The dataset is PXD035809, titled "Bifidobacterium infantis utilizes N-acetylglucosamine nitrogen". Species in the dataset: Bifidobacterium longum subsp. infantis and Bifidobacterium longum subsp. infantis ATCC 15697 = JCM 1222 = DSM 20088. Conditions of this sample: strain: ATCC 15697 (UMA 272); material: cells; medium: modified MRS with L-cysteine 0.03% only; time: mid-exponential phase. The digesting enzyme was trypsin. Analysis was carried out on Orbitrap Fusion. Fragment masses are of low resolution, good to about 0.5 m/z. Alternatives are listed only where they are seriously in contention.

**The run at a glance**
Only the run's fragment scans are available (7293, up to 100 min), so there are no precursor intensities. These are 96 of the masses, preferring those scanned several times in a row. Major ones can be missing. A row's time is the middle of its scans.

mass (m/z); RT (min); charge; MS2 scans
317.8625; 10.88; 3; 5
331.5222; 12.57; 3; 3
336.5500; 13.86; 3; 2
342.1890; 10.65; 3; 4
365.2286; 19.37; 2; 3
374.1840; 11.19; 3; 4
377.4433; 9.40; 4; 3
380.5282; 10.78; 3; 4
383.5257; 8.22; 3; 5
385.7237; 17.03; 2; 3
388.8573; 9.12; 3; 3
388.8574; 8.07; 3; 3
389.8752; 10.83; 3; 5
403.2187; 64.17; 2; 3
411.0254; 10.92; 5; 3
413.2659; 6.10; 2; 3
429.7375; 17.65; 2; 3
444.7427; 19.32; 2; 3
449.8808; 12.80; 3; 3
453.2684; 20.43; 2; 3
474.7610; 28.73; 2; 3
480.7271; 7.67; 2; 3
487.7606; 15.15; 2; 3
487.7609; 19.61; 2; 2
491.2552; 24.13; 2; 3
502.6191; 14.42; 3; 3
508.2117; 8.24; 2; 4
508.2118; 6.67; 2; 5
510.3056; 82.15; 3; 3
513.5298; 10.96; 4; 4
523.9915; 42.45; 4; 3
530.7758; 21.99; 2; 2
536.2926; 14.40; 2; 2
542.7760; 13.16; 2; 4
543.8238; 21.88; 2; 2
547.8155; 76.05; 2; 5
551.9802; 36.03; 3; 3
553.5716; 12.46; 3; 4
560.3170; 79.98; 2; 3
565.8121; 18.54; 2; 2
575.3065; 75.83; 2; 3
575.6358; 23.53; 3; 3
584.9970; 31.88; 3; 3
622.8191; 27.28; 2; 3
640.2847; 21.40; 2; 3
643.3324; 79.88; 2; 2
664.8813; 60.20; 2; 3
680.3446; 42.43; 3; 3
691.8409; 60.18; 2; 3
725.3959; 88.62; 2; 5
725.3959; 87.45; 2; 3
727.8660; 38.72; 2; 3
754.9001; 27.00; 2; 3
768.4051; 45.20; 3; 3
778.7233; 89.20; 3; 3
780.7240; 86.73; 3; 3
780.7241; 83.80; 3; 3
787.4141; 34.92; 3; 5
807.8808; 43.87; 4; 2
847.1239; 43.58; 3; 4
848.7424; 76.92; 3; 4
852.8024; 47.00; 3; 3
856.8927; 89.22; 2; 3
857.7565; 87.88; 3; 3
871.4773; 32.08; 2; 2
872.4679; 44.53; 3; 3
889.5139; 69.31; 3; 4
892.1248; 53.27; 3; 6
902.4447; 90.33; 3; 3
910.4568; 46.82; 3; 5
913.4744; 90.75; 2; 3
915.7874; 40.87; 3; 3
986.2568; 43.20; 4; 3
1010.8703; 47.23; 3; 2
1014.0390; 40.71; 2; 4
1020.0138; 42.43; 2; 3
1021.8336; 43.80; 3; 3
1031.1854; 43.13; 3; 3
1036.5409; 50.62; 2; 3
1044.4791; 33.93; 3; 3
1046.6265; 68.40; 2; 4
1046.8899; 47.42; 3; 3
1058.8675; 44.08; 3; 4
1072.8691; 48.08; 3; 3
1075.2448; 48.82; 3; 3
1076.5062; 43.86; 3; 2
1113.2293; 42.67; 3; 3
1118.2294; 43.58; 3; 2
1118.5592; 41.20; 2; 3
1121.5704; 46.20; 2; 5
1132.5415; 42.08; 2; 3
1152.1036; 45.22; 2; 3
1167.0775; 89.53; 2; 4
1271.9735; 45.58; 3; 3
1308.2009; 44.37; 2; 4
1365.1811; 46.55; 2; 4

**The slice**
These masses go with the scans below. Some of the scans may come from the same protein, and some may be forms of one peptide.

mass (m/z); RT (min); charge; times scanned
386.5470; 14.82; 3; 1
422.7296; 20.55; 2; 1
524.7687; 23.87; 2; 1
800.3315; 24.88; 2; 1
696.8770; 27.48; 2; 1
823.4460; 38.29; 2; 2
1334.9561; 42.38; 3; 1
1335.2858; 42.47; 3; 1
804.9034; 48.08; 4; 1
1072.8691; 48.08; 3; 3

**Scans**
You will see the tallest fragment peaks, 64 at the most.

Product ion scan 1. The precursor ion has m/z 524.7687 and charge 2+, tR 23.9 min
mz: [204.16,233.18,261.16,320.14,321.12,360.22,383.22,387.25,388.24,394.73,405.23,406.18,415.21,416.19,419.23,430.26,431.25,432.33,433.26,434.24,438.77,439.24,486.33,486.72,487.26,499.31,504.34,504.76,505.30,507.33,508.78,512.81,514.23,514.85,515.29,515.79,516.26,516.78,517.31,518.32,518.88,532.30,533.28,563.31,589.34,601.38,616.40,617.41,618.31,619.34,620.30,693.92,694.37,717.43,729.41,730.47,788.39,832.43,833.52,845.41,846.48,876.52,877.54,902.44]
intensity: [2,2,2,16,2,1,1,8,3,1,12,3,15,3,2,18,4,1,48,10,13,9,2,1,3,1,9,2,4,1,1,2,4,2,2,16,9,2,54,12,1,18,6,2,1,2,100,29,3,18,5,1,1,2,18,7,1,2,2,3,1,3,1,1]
Suggested sequence: GDFIVSPEGK
Posterior probability: 0.99
Annotation: y4 = 430.26, y5 = 517.31, y6 = 616.40, y7 = 729.41, y8 = 876.52, y8 2+ = 438.77, b3 = 320.14, b4 = 433.26, b5 = 532.30, b6 = 619.34, b8 = 845.41, y9-H2O 2+ = 487.26, b4-H2O = 415.21, b5-H2O = 514.23, a4 = 405.23, a5 = 504.34, p-H2O 2+ = 515.79, y4 isotope = 431.25, b4 isotope = 434.24, y5 isotope = 518.32, b5 isotope = 533.28, y6 isotope = 617.41, b6 isotope = 620.30, y7 isotope = 730.47, b8 isotope = 846.48, y8 isotope = 877.54

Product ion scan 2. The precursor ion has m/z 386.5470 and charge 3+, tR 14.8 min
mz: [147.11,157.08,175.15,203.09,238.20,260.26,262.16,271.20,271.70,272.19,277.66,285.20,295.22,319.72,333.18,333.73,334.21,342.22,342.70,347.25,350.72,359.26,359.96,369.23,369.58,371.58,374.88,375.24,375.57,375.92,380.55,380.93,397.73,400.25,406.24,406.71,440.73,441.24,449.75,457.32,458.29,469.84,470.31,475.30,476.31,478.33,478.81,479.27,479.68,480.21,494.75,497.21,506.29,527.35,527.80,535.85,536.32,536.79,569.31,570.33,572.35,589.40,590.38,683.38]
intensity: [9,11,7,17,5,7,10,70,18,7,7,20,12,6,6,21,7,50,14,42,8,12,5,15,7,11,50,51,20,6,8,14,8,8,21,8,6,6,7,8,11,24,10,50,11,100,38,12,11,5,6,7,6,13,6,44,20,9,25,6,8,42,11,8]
Suggested sequence: SDRPLNQSIK
Posterior probability: 0.99
Annotation: y1 = 147.11, y2 = 260.26, y3 = 347.25, y4 = 475.30, y4 2+ = 238.20, y5 = 589.40, y5 2+ = 295.22, y7 2+ = 400.25, y8 2+ = 478.33, y9 2+ = 535.85, b2 = 203.09, b3 = 359.26, b5 = 569.31, b5 2+ = 285.20, b6 = 683.38, b6 2+ = 342.22, b7 2+ = 406.24, b8 2+ = 449.75, b9 2+ = 506.29, y4-H2O = 457.32, y4-NH3 = 458.29, y5-NH3 = 572.35, a2 = 175.15, y4 isotope = 476.31, b5 isotope = 570.33, y5 isotope = 590.38

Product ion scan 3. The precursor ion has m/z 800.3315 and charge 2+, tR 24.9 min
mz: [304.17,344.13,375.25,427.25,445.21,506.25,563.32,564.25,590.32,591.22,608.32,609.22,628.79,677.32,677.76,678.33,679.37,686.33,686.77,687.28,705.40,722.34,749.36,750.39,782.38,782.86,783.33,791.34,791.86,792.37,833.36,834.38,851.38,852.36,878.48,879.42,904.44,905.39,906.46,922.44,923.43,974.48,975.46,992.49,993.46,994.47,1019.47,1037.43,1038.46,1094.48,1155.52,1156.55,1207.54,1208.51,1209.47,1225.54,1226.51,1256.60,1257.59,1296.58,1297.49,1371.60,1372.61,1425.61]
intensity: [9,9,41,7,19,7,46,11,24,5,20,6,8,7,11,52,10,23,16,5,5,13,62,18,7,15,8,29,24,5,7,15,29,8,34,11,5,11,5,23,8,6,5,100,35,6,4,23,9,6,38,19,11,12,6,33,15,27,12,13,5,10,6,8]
Suggested sequence: DLDTYNEADGMAER
Posterior probability: 0.99
Annotation: y2 = 304.17, y3 = 375.25, y4 = 506.25, y5 = 563.32, y6 = 678.33, y7 = 749.36, y8 = 878.48, y9 = 992.49, y10 = 1155.52, y11 = 1256.60, y11 2+ = 628.79, y12 = 1371.60, y12 2+ = 686.33, b3 = 344.13, b4 = 445.21, b5 = 608.32, b6 = 722.34, b7 = 851.38, b8 = 922.44, b9 = 1037.43, b10 = 1094.48, b11 = 1225.54, b12 = 1296.58, b13 = 1425.61, y9-H2O = 974.48, y12-H2O 2+ = 677.32, b4-H2O = 427.25, b5-H2O = 590.32, b6-NH3 = 705.40, b7-H2O = 833.36, b7-NH3 = 834.38, b8-H2O = 904.44, b8-NH3 = 905.39, b9-H2O = 1019.47, b11-H2O = 1207.54, b11-NH3 = 1208.51, p-H2O 2+ = 791.34, y5 isotope = 564.25, b5-H2O isotope = 591.22, b5 isotope = 609.22, y6 isotope = 679.37, y7 isotope = 750.39, b7 isotope = 852.36, y8 isotope = 879.42, b8-NH3 isotope = 906.46, b8 isotope = 923.43, y9 isotope = 993.46, b9 isotope = 1038.46, y10 isotope = 1156.55, b11-NH3 isotope = 1209.47, b11 isotope = 1226.51, y11 isotope = 1257.59, b12 isotope = 1297.49, y12 isotope = 1372.61

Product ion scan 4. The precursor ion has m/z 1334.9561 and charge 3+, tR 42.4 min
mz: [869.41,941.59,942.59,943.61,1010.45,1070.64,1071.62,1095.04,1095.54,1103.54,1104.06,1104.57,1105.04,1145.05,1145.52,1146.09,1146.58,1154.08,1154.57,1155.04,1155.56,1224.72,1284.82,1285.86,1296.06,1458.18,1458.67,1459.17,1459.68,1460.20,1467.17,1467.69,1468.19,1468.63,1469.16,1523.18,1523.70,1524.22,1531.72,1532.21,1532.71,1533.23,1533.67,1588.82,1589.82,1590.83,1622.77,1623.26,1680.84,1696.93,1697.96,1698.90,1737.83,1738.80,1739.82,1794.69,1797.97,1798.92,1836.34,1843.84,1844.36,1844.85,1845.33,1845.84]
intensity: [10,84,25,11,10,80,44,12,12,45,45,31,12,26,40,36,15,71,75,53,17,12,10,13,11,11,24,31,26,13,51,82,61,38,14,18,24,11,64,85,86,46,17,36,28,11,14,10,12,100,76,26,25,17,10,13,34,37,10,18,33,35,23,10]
Suggested sequence: VQASQFVYEHGDQVC[+45.9877]PANWTPGEETIEPSLDLVGQL
Posterior probability: 0.90
Annotation: y9 = 941.59, y10 = 1070.64, y12 = 1284.82, y16 = 1696.93, y17 = 1797.97, b14 = 1588.82, b15 2+ = 869.41, b18 2+ = 1010.45, b19 2+ = 1103.54, b20 2+ = 1154.08, b23 2+ = 1296.06, b26 2+ = 1467.17, b27 2+ = 1531.72, b32 2+ = 1794.69, b20-H2O 2+ = 1145.05, b26-H2O 2+ = 1458.18, b15 or b31 2+ = 1737.83, b33 2+ or y33-H2O 2+ = 1843.84, y9 isotope = 942.59, y10 isotope = 1071.62, b14 isotope = 1589.82, y16 isotope = 1697.96, y17 isotope = 1798.92

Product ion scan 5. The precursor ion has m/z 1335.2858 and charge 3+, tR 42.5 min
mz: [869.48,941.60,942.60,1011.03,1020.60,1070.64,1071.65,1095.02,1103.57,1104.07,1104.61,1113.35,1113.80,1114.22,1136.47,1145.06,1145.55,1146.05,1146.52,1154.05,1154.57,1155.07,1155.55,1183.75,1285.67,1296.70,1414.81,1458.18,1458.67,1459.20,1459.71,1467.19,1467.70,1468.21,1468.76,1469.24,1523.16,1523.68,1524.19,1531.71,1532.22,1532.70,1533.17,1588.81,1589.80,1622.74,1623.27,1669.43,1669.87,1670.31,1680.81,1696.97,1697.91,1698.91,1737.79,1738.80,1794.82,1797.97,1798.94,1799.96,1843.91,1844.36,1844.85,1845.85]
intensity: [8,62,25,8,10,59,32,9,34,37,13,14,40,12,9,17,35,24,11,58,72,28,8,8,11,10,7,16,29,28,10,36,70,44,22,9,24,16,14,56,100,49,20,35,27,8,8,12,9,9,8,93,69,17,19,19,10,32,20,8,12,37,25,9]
Suggested sequence: VQASQFVYEHGDQVC[+45.9877]PAN[+0.9840]WTPGEETIEPSLDLVGQL
Posterior probability: 0.35
Not ruled out: VQASQFVYEHGDQ[+0.9840]VC[+45.9877]PANWTPGEETIEPSLDLVGQL (confidence 0.15); VQASQ[+0.9840]FVYEHGDQVC[+45.9877]PANWTPGEETIEPSLDLVGQL (confidence 0.10); VQ[+0.9840]ASQFVYEHGDQVC[+45.9877]PANWTPGEETIEPSLDLVGQL (confidence 0.10)
The doubt is over which residue is modified.
Annotation for the leading candidate: y9 = 941.60, y10 = 1070.64, y11 = 1183.75, y16 = 1696.97, y17 = 1797.97, y29 2+ = 1622.74, b14 = 1588.81, b15 = 1737.79, b15 2+ = 869.48, b18 2+ = 1011.03, b19 2+ = 1104.07, b20 2+ = 1154.57, b26 2+ = 1467.70, b27 2+ = 1532.22, b30 2+ = 1680.81, b32 2+ = 1794.82, b33 2+ = 1844.36, b19-H2O 2+ = 1095.02, b20-H2O 2+ = 1145.55, b26-H2O 2+ = 1458.67, b27-H2O 2+ = 1523.16, y9 isotope = 942.60, y10 isotope = 1071.65, b14 isotope = 1589.80, y16 isotope = 1697.91, b15 isotope = 1738.80, y17 isotope = 1798.94

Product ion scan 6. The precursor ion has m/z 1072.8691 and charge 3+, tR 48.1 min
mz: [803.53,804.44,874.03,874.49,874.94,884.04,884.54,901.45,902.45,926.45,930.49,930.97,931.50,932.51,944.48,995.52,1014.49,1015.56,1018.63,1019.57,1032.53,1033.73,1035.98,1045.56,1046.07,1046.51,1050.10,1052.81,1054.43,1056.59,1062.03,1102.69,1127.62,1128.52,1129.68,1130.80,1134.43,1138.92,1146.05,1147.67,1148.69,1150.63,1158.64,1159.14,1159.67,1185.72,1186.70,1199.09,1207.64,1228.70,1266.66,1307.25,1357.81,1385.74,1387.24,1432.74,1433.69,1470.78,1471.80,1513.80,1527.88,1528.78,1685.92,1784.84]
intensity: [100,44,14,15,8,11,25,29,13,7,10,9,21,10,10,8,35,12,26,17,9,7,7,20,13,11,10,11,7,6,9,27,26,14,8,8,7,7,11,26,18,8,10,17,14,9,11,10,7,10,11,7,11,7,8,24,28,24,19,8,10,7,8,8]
Suggested sequence: AQASDDVDVIITEIGGTVGDIESQPFLEAAR
Posterior probability: 0.90
Annotation: y7 = 803.53, y8 = 931.50, y9 = 1018.63, y10 = 1147.67, y13 = 1432.74, y17 2+ = 874.03, y18 2+ = 930.49, y20 2+ = 1045.56, y22 2+ = 1158.64, b9 = 901.45, b10 = 1014.49, b11 = 1127.62, b12 = 1228.70, b14 = 1470.78, b15 = 1527.88, b17 = 1685.92, b18 = 1784.84, b24 2+ = 1207.64, y14-H2O = 1513.80, b18-H2O 2+ = 884.04, b13 or y12-H2O = 1357.81, y7 isotope = 804.44, b9 isotope = 902.45, y8 isotope = 932.51, b10 isotope = 1015.56, y9 isotope = 1019.57, b11 isotope = 1128.52, y10 isotope = 1148.69, b14 isotope = 1471.80, b15 isotope = 1528.78

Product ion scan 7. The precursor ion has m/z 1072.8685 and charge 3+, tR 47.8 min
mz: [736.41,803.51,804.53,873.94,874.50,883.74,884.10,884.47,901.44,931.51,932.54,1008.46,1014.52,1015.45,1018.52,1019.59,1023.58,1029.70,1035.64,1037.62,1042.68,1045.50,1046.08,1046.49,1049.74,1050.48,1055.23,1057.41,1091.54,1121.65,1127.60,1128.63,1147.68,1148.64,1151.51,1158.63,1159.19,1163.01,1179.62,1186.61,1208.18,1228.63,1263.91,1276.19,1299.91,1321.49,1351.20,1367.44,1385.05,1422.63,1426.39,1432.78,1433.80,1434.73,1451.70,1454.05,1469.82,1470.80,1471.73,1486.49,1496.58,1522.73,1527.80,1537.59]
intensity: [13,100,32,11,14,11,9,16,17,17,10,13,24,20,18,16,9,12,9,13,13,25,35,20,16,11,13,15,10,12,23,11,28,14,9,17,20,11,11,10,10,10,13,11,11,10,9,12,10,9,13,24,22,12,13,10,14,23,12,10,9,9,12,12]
The same precursor as scan 6 and at about the same time. Recurring here: scan 6's y7, y8, y9, y10, y13, y17 2+, y20 2+ and y22 2+.
Suggested sequence: AQASDDVDVIITEIGGTVGDIESQPFLEAAR
Posterior probability: 0.90
Annotation: y7 = 803.51, y8 = 931.51, y9 = 1018.52, y10 = 1147.68, y13 = 1432.78, y17 2+ = 873.94, y20 2+ = 1045.50, y22 2+ = 1158.63, b9 = 901.44, b10 = 1014.52, b11 = 1127.60, b12 = 1228.63, b14 = 1470.80, b15 = 1527.80, b21 2+ = 1035.64, b29 2+ = 1486.49, y7 isotope = 804.53, y8 isotope = 932.54, b11 isotope = 1128.63, y10 isotope = 1148.64, y13 isotope = 1433.80, b14 isotope = 1471.73

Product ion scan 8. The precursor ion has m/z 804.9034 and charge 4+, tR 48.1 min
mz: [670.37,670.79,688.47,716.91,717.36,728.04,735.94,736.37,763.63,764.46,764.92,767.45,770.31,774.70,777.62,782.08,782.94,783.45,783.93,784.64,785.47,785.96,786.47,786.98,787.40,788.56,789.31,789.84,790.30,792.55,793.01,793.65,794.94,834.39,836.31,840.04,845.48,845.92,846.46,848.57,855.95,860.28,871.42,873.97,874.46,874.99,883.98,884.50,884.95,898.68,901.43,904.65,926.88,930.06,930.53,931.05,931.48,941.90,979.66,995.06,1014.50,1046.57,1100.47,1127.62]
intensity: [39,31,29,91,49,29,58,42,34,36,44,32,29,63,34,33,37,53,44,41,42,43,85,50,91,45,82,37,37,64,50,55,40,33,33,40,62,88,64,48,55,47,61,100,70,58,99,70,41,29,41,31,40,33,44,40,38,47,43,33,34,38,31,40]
Same neutral mass as scan 7, in a different charge state and at about the same time. Shared peaks include scan 7's b9, b10, b11 and y17 2+.
Suggested sequence: AQASDDVDVIITEIGGTVGDIESQPFLEAAR
Posterior probability: 0.90
Annotation: y16 2+ = 845.48, y17 2+ = 873.97, y18 2+ = 930.53, y19 2+ = 995.06, b9 = 901.43, b10 = 1014.50, b11 = 1127.62, b15 2+ = 764.46, b16 2+ = 793.01, y12 2+ or y6-H2O = 688.47

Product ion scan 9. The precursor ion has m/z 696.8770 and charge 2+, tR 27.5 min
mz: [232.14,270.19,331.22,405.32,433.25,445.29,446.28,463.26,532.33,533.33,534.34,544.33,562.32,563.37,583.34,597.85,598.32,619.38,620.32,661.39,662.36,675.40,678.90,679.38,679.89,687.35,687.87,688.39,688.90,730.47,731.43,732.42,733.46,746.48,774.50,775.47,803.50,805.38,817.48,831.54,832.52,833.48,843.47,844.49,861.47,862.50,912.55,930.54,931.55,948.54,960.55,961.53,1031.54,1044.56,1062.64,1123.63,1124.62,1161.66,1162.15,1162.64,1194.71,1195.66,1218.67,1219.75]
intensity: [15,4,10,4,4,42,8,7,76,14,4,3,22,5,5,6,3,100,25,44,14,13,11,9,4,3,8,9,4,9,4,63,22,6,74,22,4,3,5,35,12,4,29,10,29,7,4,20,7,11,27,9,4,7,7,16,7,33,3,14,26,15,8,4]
Suggested sequence: VVAYEVISSNVGR
Posterior probability: 0.99
Annotation: y2 = 232.14, y3 = 331.22, y4 = 445.29, y5 = 532.33, y6 = 619.38, y7 = 732.42, y8 = 831.54, y9 = 960.55, y10 = 1123.63, y11 = 1194.71, y11 2+ = 597.85, b3 = 270.19, b4 = 433.25, b5 = 562.32, b6 = 661.39, b7 = 774.50, b8 = 861.47, b9 = 948.54, b10 = 1062.64, b11 = 1161.66, b12 = 1218.67, b5-H2O = 544.33, b8-H2O = 843.47, b9-H2O = 930.54, b10-H2O = 1044.56, a4 = 405.32, a7 = 746.48, p-H2O 2+ = 687.87, y4 isotope = 446.28, y5 isotope = 533.33, b5 isotope = 563.37, y6 isotope = 620.32, b6 isotope = 662.36, y7 isotope = 733.46, b7 isotope = 775.47, y8 isotope = 832.52, b8-H2O isotope = 844.49, b8 isotope = 862.50, y9 isotope = 961.53, y10 isotope = 1124.62, y11 isotope = 1195.66, b12 isotope = 1219.75

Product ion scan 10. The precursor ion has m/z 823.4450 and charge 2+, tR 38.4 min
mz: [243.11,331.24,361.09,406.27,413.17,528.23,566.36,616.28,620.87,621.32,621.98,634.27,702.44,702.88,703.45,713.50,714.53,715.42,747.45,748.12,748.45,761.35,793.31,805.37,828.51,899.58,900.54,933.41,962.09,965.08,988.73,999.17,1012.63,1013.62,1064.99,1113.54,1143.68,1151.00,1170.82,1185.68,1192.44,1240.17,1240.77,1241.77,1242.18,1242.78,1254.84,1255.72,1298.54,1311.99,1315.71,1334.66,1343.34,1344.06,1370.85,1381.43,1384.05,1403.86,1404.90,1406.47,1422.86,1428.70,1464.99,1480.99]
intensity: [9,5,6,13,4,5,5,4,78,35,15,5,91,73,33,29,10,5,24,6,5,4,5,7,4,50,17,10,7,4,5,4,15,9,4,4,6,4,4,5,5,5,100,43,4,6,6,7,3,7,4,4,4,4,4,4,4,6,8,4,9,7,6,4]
Suggested sequence: IEYPMLADPTALLAK
Posterior probability: 0.99
Annotation: y3 = 331.24, y7 = 713.50, y8 = 828.51, y9 = 899.58, y10 = 1012.63, y11 = 1143.68, y12 = 1240.77, y12 2+ = 620.87, y13 = 1403.86, y13 2+ = 702.44, b2 = 243.11, b3 = 406.27, b5 = 634.27, b6 = 747.45, b8 = 933.41, b12 = 1315.71, b13 = 1428.70, b5-H2O = 616.28, b10-H2O = 1113.54, y7 isotope = 714.53, y9 isotope = 900.54, y10 isotope = 1013.62, y12 isotope = 1241.77

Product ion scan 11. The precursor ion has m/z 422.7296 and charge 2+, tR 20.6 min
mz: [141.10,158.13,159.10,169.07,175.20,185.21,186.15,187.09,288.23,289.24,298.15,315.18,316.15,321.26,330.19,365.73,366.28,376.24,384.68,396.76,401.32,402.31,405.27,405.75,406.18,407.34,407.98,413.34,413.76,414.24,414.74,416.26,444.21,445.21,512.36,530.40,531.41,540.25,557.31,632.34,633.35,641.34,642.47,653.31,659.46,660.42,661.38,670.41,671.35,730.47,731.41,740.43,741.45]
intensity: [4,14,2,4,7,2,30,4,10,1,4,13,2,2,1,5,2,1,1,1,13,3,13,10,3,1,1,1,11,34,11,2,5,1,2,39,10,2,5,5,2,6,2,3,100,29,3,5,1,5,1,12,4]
Suggested sequence: NAEELLR
Posterior probability: 0.99
Annotation: y1 = 175.20, y2 = 288.23, y3 = 401.32, y4 = 530.40, y5 = 659.46, y6 = 730.47, y6 2+ = 365.73, b2 = 186.15, b3 = 315.18, b4 = 444.21, b5 = 557.31, b6 = 670.41, y5-H2O = 641.34, b2-NH3 = 169.07, b3-NH3 = 298.15, b5-NH3 = 540.25, b6-NH3 = 653.31, a4 = 416.26, a2 or y1-NH3 = 158.13, p-H2O 2+ = 413.76, y3 isotope = 402.31, b4 isotope = 445.21, y4 isotope = 531.41, y5 isotope = 660.42, b6 isotope = 671.35, y6 isotope = 731.41

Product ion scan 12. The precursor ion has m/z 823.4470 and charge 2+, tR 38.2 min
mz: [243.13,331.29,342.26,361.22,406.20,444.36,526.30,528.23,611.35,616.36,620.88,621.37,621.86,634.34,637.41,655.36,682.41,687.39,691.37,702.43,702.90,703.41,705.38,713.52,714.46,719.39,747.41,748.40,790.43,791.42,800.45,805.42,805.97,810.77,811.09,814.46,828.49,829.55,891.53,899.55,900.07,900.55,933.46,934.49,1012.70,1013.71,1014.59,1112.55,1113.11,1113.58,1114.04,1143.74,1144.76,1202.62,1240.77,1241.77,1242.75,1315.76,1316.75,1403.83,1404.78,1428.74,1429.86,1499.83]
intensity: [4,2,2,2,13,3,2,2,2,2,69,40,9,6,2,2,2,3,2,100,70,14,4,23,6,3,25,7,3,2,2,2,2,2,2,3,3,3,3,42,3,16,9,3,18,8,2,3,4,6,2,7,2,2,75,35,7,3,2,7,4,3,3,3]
The same precursor as scan 10 and at about the same time. The peaks in common include that scan's y8, y9, y10, y11, y12, y12 2+, y13 and y13 2+.
Suggested sequence: IEYPMLADPTALLAK
Posterior probability: 0.99
Annotation: y3 = 331.29, y4 = 444.36, y7 = 713.52, y8 = 828.49, y9 = 899.55, y10 = 1012.70, y11 = 1143.74, y12 = 1240.77, y12 2+ = 620.88, y13 = 1403.83, y13 2+ = 702.43, b2 = 243.13, b3 = 406.20, b5 = 634.34, b6 = 747.41, b8 = 933.46, b11 = 1202.62, b12 = 1315.76, b13 = 1428.74, b14 = 1499.83, b7-H2O = 800.45, b10-H2O = 1113.58, a6 = 719.39, a7 = 790.43, p-H2O 2+ = 814.46, y7 isotope = 714.46, b6 isotope = 748.40, b8 isotope = 934.49, y10 isotope = 1013.71, y11 isotope = 1144.76, y12 isotope = 1241.77, b12 isotope = 1316.75, y13 isotope = 1404.78, b13 isotope = 1429.86

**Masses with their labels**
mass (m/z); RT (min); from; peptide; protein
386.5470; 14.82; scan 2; SDRPLNQSIK; pyrG
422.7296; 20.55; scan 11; NAEELLR; Alkyl hydroperoxide reductase C (B7GSI9)
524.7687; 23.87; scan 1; GDFIVSPEGK; Alkyl hydroperoxide reductase C (B7GSI9)
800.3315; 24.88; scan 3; DLDTYNEADGMAER; Alkyl hydroperoxide reductase C (B7GSI9)
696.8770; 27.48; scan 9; VVAYEVISSNVGR; Alkyl hydroperoxide reductase C (B7GSI9)
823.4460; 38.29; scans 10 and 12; IEYPMLADPTALLAK; Alkyl hydroperoxide reductase C (B7GSI9)
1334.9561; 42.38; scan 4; VQASQFVYEHGDQVC[+45.9877]PANWTPGEETIEPSLDLVGQL; Alkyl hydroperoxide reductase C (B7GSI9)
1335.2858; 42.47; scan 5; VQASQFVYEHGDQVC[+45.9877]PAN[+0.9840]WTPGEETIEPSLDLVGQL (only a guess); Alkyl hydroperoxide reductase C (B7GSI9), if the peptide is right
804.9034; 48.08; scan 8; AQASDDVDVIITEIGGTVGDIESQPFLEAAR; pyrG
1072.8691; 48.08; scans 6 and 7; AQASDDVDVIITEIGGTVGDIESQPFLEAAR; pyrG

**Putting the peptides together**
- Scans 1, 3, 4, 9, 10, 11 and 12: 6 peptides of Alkyl hydroperoxide reductase C (Blon_0035, B7GSI9). These scans cover residues 92-150 and 152-187 of its 187 residues. Scan 5 may belong here too.
- Scans 2, 6, 7 and 8: 2 peptides of CTP synthase (pyrG, Q8G5X7). These scans cover residues 140-170 and 224-233 of its 553 residues.